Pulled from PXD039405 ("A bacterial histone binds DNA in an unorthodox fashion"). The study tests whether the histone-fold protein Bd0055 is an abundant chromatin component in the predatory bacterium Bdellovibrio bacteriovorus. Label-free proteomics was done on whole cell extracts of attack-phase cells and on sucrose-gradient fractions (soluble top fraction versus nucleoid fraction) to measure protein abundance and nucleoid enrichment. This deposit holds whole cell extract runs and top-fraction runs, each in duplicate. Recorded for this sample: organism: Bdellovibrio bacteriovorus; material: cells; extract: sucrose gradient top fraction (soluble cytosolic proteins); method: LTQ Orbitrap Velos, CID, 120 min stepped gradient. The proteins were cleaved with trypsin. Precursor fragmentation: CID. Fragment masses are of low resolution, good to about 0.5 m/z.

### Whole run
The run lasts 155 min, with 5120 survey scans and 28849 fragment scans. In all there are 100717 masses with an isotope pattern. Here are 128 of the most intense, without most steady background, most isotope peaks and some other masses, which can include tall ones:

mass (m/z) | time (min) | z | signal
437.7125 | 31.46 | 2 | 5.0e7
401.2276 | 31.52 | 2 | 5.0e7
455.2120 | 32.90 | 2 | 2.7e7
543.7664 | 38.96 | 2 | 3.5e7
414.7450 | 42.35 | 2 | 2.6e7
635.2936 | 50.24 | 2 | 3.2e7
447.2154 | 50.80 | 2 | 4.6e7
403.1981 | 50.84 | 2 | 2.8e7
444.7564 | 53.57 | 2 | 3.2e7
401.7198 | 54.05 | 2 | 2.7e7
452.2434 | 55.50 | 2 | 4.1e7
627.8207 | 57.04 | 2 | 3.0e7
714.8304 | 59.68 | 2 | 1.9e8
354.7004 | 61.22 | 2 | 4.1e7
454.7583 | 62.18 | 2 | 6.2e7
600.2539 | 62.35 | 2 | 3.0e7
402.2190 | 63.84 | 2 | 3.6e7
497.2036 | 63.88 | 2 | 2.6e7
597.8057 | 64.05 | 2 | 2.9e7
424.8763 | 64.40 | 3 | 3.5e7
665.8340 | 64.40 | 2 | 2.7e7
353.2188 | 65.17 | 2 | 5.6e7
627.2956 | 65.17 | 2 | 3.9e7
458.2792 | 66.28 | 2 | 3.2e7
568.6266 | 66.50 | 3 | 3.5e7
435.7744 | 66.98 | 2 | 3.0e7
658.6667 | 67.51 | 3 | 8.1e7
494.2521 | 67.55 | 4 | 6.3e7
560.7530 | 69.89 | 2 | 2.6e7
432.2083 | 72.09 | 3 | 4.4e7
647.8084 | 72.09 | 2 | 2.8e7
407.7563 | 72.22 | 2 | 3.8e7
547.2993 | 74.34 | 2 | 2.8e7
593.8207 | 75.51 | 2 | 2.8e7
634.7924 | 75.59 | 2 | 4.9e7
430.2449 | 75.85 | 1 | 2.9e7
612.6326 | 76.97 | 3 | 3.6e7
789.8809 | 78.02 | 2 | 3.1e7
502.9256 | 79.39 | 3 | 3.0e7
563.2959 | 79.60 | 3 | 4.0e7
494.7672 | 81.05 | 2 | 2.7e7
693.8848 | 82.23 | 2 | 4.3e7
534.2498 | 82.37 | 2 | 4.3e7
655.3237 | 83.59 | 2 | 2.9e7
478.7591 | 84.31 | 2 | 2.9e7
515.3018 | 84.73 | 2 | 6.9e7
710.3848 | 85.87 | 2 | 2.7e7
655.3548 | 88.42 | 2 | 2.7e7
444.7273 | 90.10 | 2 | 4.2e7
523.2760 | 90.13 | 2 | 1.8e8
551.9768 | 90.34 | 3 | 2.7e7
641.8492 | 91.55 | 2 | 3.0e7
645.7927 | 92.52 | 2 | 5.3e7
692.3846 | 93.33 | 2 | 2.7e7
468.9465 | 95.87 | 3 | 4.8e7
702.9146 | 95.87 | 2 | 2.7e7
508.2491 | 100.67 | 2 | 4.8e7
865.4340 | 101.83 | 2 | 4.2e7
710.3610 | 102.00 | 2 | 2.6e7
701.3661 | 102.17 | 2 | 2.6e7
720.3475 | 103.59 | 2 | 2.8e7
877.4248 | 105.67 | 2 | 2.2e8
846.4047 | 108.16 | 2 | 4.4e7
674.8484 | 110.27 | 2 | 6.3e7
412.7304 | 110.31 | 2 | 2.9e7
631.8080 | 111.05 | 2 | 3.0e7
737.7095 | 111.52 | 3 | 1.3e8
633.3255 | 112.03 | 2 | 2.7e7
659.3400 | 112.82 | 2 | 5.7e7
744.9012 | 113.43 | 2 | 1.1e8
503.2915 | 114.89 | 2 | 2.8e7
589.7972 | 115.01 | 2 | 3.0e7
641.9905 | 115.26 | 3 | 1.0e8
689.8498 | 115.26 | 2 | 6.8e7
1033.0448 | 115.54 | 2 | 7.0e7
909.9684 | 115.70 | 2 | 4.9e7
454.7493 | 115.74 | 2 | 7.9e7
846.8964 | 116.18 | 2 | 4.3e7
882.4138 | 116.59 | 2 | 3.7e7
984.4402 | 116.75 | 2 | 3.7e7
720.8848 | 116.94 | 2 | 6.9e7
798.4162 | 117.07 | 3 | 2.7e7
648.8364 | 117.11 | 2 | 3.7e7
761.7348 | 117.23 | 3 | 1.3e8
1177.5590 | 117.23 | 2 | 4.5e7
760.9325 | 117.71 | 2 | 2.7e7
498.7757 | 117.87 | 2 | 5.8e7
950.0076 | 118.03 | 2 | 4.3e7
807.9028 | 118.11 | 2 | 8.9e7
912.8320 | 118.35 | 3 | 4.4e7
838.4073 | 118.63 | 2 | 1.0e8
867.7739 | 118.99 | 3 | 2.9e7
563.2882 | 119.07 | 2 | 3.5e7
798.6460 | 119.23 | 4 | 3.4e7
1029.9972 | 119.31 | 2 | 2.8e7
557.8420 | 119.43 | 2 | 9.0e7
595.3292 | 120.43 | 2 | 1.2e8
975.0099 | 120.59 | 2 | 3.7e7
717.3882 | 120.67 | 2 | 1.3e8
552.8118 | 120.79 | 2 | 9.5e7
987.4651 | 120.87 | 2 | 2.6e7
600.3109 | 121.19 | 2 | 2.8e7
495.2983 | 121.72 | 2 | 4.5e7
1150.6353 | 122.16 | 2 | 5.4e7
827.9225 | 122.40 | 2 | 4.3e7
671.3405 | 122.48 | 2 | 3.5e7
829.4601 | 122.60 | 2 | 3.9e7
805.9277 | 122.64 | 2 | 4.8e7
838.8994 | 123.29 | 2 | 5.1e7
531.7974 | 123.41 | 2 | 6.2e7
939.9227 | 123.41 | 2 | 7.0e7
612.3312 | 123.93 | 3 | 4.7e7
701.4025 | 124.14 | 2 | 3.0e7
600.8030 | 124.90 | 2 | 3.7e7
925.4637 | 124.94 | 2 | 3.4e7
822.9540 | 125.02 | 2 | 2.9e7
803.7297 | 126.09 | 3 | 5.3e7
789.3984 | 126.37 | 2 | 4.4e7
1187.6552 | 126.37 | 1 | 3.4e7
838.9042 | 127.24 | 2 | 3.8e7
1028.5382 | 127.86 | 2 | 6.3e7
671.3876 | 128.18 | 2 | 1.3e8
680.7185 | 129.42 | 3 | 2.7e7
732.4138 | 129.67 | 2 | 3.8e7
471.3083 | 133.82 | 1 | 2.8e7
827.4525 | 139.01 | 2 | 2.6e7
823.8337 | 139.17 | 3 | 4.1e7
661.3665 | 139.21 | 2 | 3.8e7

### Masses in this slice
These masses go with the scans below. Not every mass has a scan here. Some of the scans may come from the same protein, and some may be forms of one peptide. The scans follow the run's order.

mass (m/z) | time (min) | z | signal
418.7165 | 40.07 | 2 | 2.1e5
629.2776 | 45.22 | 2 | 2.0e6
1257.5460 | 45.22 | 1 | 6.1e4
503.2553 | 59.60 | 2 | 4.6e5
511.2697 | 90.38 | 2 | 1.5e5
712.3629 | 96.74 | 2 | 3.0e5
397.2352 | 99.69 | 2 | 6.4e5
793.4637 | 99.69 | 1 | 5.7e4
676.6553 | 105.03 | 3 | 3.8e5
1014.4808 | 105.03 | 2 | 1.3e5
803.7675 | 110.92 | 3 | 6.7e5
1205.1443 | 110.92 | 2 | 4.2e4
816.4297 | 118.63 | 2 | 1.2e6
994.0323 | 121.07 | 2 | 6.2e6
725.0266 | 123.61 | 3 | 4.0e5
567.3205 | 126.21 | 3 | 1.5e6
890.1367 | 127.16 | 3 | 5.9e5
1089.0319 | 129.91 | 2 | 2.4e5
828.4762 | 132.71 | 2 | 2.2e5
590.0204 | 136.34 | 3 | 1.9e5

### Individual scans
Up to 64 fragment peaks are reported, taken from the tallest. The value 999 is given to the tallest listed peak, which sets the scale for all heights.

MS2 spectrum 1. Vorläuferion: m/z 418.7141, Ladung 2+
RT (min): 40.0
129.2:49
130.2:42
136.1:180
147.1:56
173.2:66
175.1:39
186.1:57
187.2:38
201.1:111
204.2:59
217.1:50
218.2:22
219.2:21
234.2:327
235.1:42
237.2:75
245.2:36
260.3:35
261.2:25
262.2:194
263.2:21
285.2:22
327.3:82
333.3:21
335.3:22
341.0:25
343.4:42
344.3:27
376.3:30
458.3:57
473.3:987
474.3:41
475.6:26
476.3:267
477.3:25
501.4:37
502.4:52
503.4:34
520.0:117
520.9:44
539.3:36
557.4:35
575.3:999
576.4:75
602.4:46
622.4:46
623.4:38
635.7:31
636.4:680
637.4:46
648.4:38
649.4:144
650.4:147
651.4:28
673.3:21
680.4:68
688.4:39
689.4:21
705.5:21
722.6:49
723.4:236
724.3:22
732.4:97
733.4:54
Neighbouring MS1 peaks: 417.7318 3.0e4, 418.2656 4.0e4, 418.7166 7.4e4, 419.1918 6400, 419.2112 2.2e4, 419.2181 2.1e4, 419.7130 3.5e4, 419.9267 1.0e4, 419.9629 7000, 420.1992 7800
Assignments:
m/z 575.3: b5
m/z 473.3: y4
m/z 636.4: y5
m/z 723.4: y6
m/z 262.2: y2
m/z 136.1: imm(Y)
m/z 201.1: b2
m/z 576.4: b5 isotope
m/z 173.2: a2
m/z 637.4: y5 isotope
m/z 474.3: y4 isotope
m/z 175.1: y1
m/z 245.2: y2-NH3
m/z 557.4: b5-H2O
m/z 376.3: y3
m/z 724.3: y6 isotope
ID: ISYPNSR
Conf.: probable

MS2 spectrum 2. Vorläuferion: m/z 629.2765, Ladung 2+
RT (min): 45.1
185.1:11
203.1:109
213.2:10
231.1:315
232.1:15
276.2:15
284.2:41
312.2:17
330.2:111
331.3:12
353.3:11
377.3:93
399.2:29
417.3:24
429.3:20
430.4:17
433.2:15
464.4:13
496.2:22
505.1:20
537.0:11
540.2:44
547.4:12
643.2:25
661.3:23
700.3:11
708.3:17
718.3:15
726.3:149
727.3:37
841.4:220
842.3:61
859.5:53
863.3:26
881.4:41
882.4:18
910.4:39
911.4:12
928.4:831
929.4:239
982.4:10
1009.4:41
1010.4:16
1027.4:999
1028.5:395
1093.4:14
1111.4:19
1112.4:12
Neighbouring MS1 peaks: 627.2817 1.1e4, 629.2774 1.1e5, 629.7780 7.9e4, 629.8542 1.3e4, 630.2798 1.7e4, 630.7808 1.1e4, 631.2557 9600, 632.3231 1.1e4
Assignments:
m/z 1027.4: y9
m/z 928.4: y8
m/z 1028.5: y9 isotope
m/z 231.1: b2
m/z 929.4: y8 isotope
m/z 841.4: y7
m/z 726.3: y6
m/z 330.2: b3
m/z 203.1: a2
m/z 377.3: y3
m/z 842.3: y7 isotope
m/z 540.2: y4
m/z 881.4: b8
m/z 1009.4: y9-H2O
m/z 910.4: y8-H2O
m/z 727.3: y6 isotope
m/z 399.2: b4-H2O
m/z 863.3: b8-H2O
m/z 643.2: b6-H2O
m/z 417.3: b4
m/z 661.3: b6
m/z 1111.4: b10
m/z 882.4: b8 isotope
m/z 276.2: y2
m/z 718.3: b7
m/z 1112.4: b10 isotope
ID: TEVSDEGYTEK
Conf.: secure

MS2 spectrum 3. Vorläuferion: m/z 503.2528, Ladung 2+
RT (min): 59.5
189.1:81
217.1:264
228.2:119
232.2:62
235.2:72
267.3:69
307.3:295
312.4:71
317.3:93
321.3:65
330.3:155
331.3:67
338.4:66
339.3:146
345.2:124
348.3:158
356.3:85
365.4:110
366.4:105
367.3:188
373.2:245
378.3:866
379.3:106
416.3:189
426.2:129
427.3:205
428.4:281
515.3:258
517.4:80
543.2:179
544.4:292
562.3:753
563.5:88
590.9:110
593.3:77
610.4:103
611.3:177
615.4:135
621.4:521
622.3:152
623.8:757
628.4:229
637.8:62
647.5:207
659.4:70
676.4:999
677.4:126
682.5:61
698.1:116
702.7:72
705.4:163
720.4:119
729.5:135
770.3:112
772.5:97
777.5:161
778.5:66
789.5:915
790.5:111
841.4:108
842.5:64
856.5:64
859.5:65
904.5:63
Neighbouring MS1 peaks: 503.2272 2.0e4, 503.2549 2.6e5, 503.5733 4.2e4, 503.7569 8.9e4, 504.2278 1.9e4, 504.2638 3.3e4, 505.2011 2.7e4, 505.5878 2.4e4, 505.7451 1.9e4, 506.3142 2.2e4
Assignments:
m/z 676.4: y6
m/z 789.5: y7
m/z 378.3: y3
m/z 562.3: y5
m/z 307.3: y2
m/z 217.1: b2
m/z 515.3: b5
m/z 628.4: b6
m/z 427.3: b4-NH3
m/z 416.3: a4
m/z 611.3: b6-NH3
m/z 330.3: b3
m/z 426.2: b4-H2O
m/z 677.4: y6 isotope
m/z 790.5: y7 isotope
m/z 841.4: b8-H2O
m/z 379.3: y3 isotope
m/z 610.4: b6-H2O
m/z 772.5: y7-NH3
m/z 563.5: y5 isotope
m/z 189.1: a2
m/z 312.4: b3-H2O
m/z 659.4: y6-NH3
m/z 859.5: b8
m/z 904.5: y8
m/z 682.5: b7-NH3
ID: TDLNAIAC(cam)K
Conf.: probable

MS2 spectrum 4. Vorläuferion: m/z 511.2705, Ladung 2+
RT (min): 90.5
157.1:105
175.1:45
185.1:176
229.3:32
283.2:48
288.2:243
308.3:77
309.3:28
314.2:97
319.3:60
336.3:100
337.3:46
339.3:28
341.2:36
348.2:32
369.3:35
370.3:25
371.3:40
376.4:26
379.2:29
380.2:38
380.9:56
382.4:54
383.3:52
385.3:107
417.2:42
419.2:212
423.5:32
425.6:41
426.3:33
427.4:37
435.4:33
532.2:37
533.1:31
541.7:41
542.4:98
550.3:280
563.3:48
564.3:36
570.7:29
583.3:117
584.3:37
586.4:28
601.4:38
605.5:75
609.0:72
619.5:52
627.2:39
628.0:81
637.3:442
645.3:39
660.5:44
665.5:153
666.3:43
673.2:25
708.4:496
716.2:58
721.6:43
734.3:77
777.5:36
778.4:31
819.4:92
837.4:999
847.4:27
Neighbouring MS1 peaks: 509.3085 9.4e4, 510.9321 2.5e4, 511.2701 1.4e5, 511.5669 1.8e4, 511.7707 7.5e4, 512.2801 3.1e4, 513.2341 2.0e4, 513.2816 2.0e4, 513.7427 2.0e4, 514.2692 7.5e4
Assignments:
m/z 837.4: y7
m/z 708.4: y6
m/z 637.3: y5
m/z 550.3: y4
m/z 288.2: y2
m/z 419.2: y7++
m/z 185.1: b2
m/z 385.3: b4
m/z 157.1: a2 or y1-H2O
m/z 314.2: b3
m/z 819.4: y7-H2O or a8
m/z 734.3: b7
m/z 175.1: y1
m/z 847.4: b8
ID: AIEASFDIR
Conf.: secure

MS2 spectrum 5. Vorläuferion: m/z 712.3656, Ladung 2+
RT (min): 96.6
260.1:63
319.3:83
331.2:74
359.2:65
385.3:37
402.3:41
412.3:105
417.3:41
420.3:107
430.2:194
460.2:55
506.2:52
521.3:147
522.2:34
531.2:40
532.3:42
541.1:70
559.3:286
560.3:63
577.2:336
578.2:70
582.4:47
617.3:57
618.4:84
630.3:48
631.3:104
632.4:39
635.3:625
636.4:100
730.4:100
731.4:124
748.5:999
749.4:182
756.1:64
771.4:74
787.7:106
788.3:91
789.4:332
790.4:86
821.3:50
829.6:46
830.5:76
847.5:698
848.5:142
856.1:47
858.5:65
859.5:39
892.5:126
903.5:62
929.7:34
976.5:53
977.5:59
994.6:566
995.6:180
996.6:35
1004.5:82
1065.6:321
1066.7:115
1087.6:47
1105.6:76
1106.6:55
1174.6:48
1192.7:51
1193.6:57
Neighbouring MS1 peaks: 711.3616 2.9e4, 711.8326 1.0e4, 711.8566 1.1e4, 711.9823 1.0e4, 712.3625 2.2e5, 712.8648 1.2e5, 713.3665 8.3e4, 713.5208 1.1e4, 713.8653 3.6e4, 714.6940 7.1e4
Assignments:
m/z 748.5: y7
m/z 847.5: y8
m/z 635.3: y6
m/z 994.6: y9
m/z 577.2: b6
m/z 789.4: b8
m/z 1065.6: y10
m/z 559.3: b6-H2O
m/z 430.2: b5
m/z 749.4: y7 isotope
m/z 995.6: y9 isotope
m/z 521.3: y5
m/z 848.5: y8 isotope
m/z 731.4: y7-NH3
m/z 1066.7: y10 isotope
m/z 420.3: y4
m/z 412.3: b5-H2O
m/z 631.3: y12-H2O++
m/z 636.4: y6 isotope
m/z 730.4: y7-H2O
m/z 790.4: b8 isotope
m/z 618.4: y6-NH3
m/z 319.3: y3
m/z 1004.5: b10
m/z 830.5: y8-NH3
m/z 1105.6: b11
m/z 771.4: b8-H2O
m/z 331.2: a4
m/z 578.2: b6 isotope
m/z 359.2: b4
m/z 260.1: b3
m/z 903.5: b9
m/z 977.5: y9-NH3
m/z 617.3: y6-H2O
m/z 1106.6: b11 isotope
m/z 1192.7: b12
m/z 1174.6: b12-H2O
m/z 1087.6: b11-H2O
m/z 522.2: y5 isotope
ID: SGDVAFVINTTSGR
Conf.: secure

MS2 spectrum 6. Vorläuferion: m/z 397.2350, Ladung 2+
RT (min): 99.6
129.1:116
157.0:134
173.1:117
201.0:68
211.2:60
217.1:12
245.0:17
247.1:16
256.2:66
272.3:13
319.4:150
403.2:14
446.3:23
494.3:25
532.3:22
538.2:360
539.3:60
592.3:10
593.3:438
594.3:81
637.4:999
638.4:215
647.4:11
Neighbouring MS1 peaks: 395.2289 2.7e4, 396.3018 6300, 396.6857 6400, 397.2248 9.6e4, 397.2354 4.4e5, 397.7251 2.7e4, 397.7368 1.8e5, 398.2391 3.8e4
Assignments:
m/z 637.4: y5
m/z 538.2: y4
m/z 638.4: y5 isotope
m/z 319.4: y5++
m/z 157.0: b2
m/z 129.1: a2 or y1-H2O
m/z 256.2: b3
m/z 539.3: y4 isotope
m/z 403.2: b4
m/z 647.4: b6
ID: GVVFPFK
Conf.: secure

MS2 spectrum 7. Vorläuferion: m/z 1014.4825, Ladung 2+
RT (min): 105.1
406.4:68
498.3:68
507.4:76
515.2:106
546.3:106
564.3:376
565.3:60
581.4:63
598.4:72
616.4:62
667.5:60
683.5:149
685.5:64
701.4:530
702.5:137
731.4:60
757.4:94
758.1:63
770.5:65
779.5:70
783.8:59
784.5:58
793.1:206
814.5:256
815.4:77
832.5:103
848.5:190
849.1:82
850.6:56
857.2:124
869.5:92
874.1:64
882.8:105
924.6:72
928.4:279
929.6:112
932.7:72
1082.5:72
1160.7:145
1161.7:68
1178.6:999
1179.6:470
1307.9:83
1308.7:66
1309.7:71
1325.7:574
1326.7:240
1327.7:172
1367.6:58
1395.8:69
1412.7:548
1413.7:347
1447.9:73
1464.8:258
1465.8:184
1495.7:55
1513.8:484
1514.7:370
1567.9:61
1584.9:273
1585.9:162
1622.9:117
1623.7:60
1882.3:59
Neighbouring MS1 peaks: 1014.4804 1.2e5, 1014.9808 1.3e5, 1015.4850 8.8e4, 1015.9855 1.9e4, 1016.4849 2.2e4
Assignments:
m/z 1178.6: y10
m/z 1325.7: y11
m/z 1412.7: y12
m/z 701.4: y6
m/z 1513.8: y13
m/z 1179.6: y10 isotope
m/z 564.3: y5
m/z 1514.7: y13 isotope
m/z 1413.7: y12 isotope
m/z 928.4: y8
m/z 1584.9: y14
m/z 1464.8: b13
m/z 814.5: y7
m/z 1326.7: y11 isotope
m/z 793.1: y14++
m/z 1465.8: b13 isotope
m/z 1585.9: y14 isotope
m/z 1160.7: y10-H2O
m/z 702.5: y6 isotope
m/z 857.2: y15++
m/z 1622.9: b15
m/z 515.2: b5
m/z 546.3: y5-H2O
m/z 832.5: b8-H2O
m/z 757.4: y13++
m/z 815.4: y7 isotope
m/z 507.4: y4
m/z 598.4: b6-H2O
m/z 1082.5: b10-H2O
m/z 1309.7: b12-H2O
m/z 1395.8: y12-NH3
m/z 498.3: b5-NH3
m/z 1161.7: y10-H2O isotope
m/z 406.4: y3
m/z 685.5: b7-H2O
m/z 616.4: b6
m/z 1567.9: y14-NH3
m/z 565.3: y5 isotope
m/z 1623.7: b15 isotope
m/z 850.6: b8
m/z 1495.7: y13-H2O
ID: DLSQATSFYSNLHGTC(cam)VK
Conf.: secure

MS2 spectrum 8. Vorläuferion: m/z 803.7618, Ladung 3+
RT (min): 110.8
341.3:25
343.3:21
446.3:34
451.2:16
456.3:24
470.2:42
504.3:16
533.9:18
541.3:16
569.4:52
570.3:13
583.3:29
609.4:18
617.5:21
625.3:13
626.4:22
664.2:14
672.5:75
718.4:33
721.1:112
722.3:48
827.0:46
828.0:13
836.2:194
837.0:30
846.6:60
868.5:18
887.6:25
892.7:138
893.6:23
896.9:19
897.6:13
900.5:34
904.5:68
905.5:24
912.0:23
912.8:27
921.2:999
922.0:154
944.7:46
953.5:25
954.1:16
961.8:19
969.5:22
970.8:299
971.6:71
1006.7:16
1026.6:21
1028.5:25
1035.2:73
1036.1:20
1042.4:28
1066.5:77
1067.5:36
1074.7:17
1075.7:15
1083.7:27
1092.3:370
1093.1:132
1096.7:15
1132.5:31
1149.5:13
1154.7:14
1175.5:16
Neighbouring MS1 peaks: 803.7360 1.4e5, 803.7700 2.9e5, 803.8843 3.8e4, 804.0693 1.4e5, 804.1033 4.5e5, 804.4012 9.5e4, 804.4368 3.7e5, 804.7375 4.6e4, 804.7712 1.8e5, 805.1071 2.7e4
Assignments:
m/z 921.2: y18++
m/z 1092.3: y21++
m/z 970.8: y19++
m/z 836.2: y16++
m/z 892.7: y17++
m/z 721.1: y14++
m/z 1035.2: y20++
m/z 569.4: b5
m/z 470.2: b4
m/z 446.3: y4
m/z 900.5: y8
m/z 583.3: y5
m/z 1083.7: b11
m/z 341.3: b3
m/z 1028.5: y9
m/z 969.5: b9
m/z 626.4: b6
m/z 1026.6: b10
m/z 570.3: b5 isotope
ID: IINEVGIETGGANIQFAVHPTTK
Conf.: secure

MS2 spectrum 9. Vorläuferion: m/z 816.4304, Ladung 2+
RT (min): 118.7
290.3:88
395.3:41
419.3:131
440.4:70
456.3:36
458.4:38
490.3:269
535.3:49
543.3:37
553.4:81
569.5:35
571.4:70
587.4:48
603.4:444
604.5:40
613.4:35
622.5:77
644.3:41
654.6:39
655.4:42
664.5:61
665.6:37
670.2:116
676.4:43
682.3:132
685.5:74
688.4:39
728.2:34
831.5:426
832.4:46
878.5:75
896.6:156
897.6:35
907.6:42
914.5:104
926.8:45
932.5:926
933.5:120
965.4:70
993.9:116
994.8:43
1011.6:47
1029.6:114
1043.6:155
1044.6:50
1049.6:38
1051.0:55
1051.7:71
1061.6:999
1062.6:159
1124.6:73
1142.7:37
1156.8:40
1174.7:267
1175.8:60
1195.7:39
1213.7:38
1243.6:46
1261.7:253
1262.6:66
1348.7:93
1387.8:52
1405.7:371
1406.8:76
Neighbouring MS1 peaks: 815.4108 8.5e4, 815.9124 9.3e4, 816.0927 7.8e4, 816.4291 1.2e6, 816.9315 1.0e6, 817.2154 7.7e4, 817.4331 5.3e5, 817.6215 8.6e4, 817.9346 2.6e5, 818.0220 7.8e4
Assignments:
m/z 1061.6: y9
m/z 932.5: y8
m/z 603.4: y5
m/z 831.5: y7
m/z 1405.7: y13
m/z 490.3: y4
m/z 1174.7: y10
m/z 1261.7: y11
m/z 1062.6: y9 isotope
m/z 896.6: b9-H2O
m/z 1043.6: y9-H2O
m/z 682.3: b7-H2O
m/z 419.3: y3
m/z 933.5: y8 isotope
m/z 1029.6: b10
m/z 914.5: y8-H2O or b9
m/z 1348.7: y12
m/z 290.3: y2
m/z 553.4: b6-H2O
m/z 1406.8: y13 isotope
m/z 1124.6: b11-H2O
m/z 440.4: b5-H2O
m/z 571.4: b6
m/z 1262.6: y11 isotope
m/z 1175.8: y10 isotope
m/z 1387.8: y13-H2O
m/z 1011.6: b10-H2O
m/z 1243.6: y11-H2O
m/z 832.4: y7 isotope
m/z 604.5: y5 isotope
m/z 1195.7: b12-H2O
m/z 1213.7: b12
m/z 543.3: a6
m/z 1142.7: b11
m/z 897.6: b9-H2O isotope
ID: LLGSSLETIDLAEDR
Conf.: secure

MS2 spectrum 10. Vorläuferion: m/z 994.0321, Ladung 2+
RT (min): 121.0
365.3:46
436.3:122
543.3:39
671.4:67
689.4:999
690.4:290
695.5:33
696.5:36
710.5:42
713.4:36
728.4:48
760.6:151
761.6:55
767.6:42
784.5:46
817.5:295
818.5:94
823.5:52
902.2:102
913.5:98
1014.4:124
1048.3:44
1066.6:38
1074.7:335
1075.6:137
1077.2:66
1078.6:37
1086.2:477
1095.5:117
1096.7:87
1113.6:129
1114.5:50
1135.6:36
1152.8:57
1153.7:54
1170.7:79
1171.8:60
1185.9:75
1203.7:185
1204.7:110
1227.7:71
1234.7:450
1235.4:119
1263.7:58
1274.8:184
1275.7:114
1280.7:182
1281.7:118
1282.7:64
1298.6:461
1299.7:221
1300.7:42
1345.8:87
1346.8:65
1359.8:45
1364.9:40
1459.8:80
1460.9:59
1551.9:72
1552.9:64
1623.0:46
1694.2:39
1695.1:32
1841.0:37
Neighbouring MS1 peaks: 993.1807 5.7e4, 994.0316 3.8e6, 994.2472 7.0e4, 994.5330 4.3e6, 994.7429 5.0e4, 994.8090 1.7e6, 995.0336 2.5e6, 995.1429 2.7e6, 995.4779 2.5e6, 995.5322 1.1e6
Assignments:
m/z 689.4: y7
m/z 1298.6: b14
m/z 1074.7: y12
m/z 817.5: y9
m/z 690.4: y7 isotope
m/z 1299.7: b14 isotope
m/z 1203.7: y13
m/z 1274.8: y14
m/z 1280.7: b14-H2O
m/z 760.6: y8
m/z 1075.6: y12 isotope
m/z 1113.6: b11
m/z 436.3: y4
m/z 1095.5: b11-H2O
m/z 1275.7: y14 isotope
m/z 1204.7: y13 isotope
m/z 913.5: b9
m/z 818.5: y9 isotope
m/z 1345.8: y15
m/z 1459.8: y16
m/z 1170.7: b12
m/z 1551.9: b17
m/z 1227.7: b13
m/z 671.4: y7-H2O
m/z 1346.8: y15 isotope
m/z 1552.9: b17 isotope
m/z 1171.8: b12 isotope
m/z 1460.9: y16 isotope
m/z 1152.8: b12-H2O
m/z 761.6: y8 isotope
m/z 1114.5: b11 isotope
m/z 1623.0: b18
m/z 365.3: y3
m/z 784.5: b8
m/z 767.6: b8-NH3
m/z 1841.0: b20
m/z 696.5: b7-NH3
m/z 713.4: b7
m/z 695.5: b7-H2O
ID: LETALNAAESLGGAPGVAAFK
Conf.: secure

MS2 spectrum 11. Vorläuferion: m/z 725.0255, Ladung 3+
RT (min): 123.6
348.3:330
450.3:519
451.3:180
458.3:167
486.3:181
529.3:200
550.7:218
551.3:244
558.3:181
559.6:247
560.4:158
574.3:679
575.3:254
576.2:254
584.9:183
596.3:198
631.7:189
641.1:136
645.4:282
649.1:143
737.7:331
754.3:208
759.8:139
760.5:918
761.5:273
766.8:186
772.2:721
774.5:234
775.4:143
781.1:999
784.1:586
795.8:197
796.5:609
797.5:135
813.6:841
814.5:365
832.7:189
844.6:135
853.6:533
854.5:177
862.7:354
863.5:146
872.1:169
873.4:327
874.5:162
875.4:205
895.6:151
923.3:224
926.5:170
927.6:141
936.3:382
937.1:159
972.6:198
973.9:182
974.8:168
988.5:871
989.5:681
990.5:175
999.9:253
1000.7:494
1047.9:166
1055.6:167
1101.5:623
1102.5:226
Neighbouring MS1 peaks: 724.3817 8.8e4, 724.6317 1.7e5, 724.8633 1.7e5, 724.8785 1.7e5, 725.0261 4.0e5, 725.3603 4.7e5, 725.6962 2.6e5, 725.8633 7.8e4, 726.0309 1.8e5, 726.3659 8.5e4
Assignments:
m/z 781.1: b13++
m/z 813.6: y6
m/z 853.6: b14-H2O++
m/z 450.3: y3
m/z 936.3: b15++
m/z 814.5: y6 isotope
m/z 862.7: b14++
m/z 737.7: b12++
m/z 645.4: b5
m/z 774.5: b6
m/z 596.3: y4-NH3
m/z 451.3: y3 isotope
m/z 926.5: y7
m/z 1055.6: y8
m/z 775.4: b6 isotope
ID: RM(ox)EVIENTEELLSYFQR
Conf.: secure

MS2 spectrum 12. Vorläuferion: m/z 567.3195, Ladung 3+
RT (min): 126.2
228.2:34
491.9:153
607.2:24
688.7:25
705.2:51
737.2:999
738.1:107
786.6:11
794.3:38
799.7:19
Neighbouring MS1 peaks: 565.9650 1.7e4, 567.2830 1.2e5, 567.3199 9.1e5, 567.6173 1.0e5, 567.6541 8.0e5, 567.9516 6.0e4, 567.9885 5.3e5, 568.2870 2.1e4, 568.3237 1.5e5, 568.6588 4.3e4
Assignments:
m/z 737.2: y12++
m/z 491.9: y12+++
m/z 794.3: y13++
m/z 228.2: b2
m/z 688.7: y11++
ID: INPYFLEHIEALIK
Conf.: probable

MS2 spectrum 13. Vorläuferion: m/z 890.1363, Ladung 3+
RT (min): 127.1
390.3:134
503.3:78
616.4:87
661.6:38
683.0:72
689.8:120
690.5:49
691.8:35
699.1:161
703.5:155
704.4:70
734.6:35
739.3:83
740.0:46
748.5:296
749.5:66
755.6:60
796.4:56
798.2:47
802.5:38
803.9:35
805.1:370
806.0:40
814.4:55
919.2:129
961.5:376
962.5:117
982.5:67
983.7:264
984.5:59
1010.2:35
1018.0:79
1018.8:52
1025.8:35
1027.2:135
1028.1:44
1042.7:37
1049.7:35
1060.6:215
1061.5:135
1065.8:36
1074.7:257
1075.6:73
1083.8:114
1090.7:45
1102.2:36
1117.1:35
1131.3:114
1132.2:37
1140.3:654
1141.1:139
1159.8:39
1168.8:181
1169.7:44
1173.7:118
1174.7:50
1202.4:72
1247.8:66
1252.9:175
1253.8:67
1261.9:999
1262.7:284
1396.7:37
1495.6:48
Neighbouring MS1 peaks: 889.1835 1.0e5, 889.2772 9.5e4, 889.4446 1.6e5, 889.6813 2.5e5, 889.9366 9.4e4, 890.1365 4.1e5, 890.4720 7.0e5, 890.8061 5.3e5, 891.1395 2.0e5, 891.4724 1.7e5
Assignments:
m/z 1261.9: b23++
m/z 1140.3: b21++
m/z 961.5: y8
m/z 805.1: b15++
m/z 748.5: b14++
m/z 983.7: b18++
m/z 1074.7: b20-H2O++
m/z 1060.6: y9
m/z 1168.8: b22++
m/z 1252.9: b23-H2O++
m/z 699.1: b13++
m/z 703.5: y6
m/z 1027.2: b19++
m/z 390.3: y3
m/z 919.2: b17++
m/z 689.8: b13-H2O++
m/z 1173.7: y10
m/z 962.5: y8 isotope
m/z 1131.3: b21-H2O++
m/z 1083.8: b20++
m/z 616.4: y5
m/z 739.3: b14-H2O++
m/z 1018.0: b19-H2O++
m/z 503.3: y4
m/z 704.4: y6 isotope
m/z 982.5: b9
m/z 814.4: y7-H2O
m/z 1174.7: y10 isotope
m/z 1396.7: b13
ID: MLVTALHESPTSEVLVEESILGWK
Conf.: secure

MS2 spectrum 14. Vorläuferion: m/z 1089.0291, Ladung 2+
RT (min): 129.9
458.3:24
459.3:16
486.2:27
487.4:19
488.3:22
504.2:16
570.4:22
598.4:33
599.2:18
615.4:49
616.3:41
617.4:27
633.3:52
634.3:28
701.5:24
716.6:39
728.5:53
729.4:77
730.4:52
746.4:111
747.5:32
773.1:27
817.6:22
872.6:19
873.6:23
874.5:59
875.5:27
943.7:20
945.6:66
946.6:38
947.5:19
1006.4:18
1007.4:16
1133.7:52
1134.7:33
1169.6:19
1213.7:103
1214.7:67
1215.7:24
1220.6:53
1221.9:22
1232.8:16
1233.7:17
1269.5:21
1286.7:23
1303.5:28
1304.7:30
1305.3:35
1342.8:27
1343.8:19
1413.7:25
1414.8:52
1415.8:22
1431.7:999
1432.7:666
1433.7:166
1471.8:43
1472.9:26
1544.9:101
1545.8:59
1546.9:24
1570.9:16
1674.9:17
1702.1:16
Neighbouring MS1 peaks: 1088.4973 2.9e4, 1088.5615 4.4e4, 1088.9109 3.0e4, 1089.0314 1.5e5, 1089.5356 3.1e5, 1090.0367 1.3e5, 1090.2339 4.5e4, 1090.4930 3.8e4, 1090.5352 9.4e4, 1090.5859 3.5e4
Assignments:
m/z 1431.7: y14
m/z 1432.7: y14 isotope
m/z 746.4: b6
m/z 1544.9: y15
m/z 729.4: b6-NH3
m/z 945.6: y9
m/z 1545.8: y15 isotope
m/z 874.5: y8
m/z 728.5: b6-H2O
m/z 1220.6: y12
m/z 633.3: b5
m/z 1133.7: y11
m/z 730.4: y6
m/z 615.4: b5-H2O
m/z 946.6: y9 isotope
m/z 1134.7: y11 isotope
m/z 747.5: b6 isotope
m/z 634.3: b5 isotope
m/z 486.2: b4-H2O
m/z 617.4: y5
m/z 875.5: y8 isotope
m/z 773.1: y15++
m/z 1413.7: y14-H2O
m/z 1286.7: b12-NH3
m/z 817.6: y7
m/z 488.3: y4
ID: ELNFEIPNSGMAGSLEEALR
Conf.: secure

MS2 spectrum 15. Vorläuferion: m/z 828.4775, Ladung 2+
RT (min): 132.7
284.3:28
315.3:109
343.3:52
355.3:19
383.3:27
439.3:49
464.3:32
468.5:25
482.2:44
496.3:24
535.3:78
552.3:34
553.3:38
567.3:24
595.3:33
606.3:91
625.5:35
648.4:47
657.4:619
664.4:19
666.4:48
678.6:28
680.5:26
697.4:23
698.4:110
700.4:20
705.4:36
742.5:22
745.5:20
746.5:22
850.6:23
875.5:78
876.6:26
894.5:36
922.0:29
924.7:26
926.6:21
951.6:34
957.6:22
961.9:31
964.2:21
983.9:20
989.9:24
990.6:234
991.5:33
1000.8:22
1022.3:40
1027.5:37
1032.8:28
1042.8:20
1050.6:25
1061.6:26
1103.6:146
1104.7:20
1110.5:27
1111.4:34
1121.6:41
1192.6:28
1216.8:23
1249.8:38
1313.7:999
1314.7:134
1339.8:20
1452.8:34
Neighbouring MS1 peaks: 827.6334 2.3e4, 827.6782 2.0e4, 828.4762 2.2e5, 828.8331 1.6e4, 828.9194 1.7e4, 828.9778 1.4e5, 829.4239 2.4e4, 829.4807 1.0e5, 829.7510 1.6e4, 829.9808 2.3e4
Assignments:
m/z 1313.7: y13
m/z 657.4: y13++
m/z 990.6: y10
m/z 1103.6: y11
m/z 1314.7: y13 isotope
m/z 315.3: a4
m/z 606.3: y6
m/z 875.5: y9
m/z 343.3: b4
m/z 666.4: b7
m/z 648.4: b7-H2O
m/z 1121.6: b12
m/z 553.3: b6
m/z 894.5: b9
m/z 705.4: y7
m/z 552.3: y11++
m/z 951.6: b10
m/z 1452.8: b15
m/z 991.5: y10 isotope
m/z 464.3: y4
m/z 1192.6: b13
m/z 1050.6: b11
m/z 1216.8: y12
m/z 742.5: y15++
m/z 1339.8: b14
m/z 745.5: y8-NH3
m/z 1104.7: y11 isotope
ID: ATGIPLIDLGVAAM(ox)LGK
Conf.: secure

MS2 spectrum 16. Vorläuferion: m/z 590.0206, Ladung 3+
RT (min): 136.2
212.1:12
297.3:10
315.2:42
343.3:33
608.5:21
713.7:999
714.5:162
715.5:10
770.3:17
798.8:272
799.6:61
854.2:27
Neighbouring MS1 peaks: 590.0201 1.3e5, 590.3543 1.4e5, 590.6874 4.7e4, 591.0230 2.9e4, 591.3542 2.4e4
Compared with scan 15, this peptide measures about 112.10 Da heavier. Shared peaks include scan 15's b4. Shifted by that mass, divided by the ion's charge: that scan's y11++ to 608.5 (y12++ here), y13++ to 713.7 (y14++ here), y15++ to 798.8 (y16++ here).
Assignments:
m/z 713.7: y14++
m/z 798.8: y16++
m/z 343.3: b4
m/z 608.5: y12++
ID: ATGIPLIDLGVAAMLGKK
Conf.: uncertain

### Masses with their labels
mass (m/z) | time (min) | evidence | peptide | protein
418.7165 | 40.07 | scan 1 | ISYPNSR | carB
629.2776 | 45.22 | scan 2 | TEVSDEGYTEK | Uncharacterized protein (Q6MRD8)
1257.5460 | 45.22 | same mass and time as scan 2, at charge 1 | TEVSDEGYTEK | Uncharacterized protein (Q6MRD8)
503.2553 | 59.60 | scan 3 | TDLNAIAC(cam)K | Uncharacterized protein (Q6MRD8)
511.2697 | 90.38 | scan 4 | AIEASFDIR | carB
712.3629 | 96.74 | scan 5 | SGDVAFVINTTSGR | carB
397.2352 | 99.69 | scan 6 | GVVFPFK | carB
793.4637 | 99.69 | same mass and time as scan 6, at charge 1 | GVVFPFK | carB
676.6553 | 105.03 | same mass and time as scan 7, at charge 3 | DLSQATSFYSNLHGTC(cam)VK | Uncharacterized protein (Q6MRD8)
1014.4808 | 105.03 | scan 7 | DLSQATSFYSNLHGTC(cam)VK | Uncharacterized protein (Q6MRD8)
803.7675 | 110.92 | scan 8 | IINEVGIETGGANIQFAVHPTTK | carB
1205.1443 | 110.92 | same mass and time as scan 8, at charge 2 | IINEVGIETGGANIQFAVHPTTK | carB
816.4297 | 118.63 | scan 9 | LLGSSLETIDLAEDR | carB
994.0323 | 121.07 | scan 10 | LETALNAAESLGGAPGVAAFK | Uncharacterized protein (Q6MRD8)
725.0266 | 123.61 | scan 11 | RM(ox)EVIENTEELLSYFQR | carB
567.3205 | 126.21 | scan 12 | INPYFLEHIEALIK | carB
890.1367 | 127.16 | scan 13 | MLVTALHESPTSEVLVEESILGWK | carB
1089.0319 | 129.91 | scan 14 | ELNFEIPNSGMAGSLEEALR | carB
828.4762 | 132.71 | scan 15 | ATGIPLIDLGVAAM(ox)LGK | carB
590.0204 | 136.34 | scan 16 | ATGIPLIDLGVAAMLGKK (uncertain) | carB, if the peptide is right

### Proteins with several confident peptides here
- Scans 1, 4, 5, 6, 8, 9, 11, 12, 13, 14 and 15: 11 peptides of Carbamoyl-phosphate synthase (carB, Q6MPJ5). These scans cover residues 191-214, 271-293, 418-424, 448-461, 649-663, 672-691, 712-728, 845-861, 883-889, 998-1011 and 1013-1021 of its 1064 residues. Scan 16 may belong here too.
- Scans 2, 3, 7 and 10: 4 peptides of Uncharacterized protein (Bd0149, Q6MRD8). These scans cover residues 45-55, 66-104 and 189-197 of its 486 residues.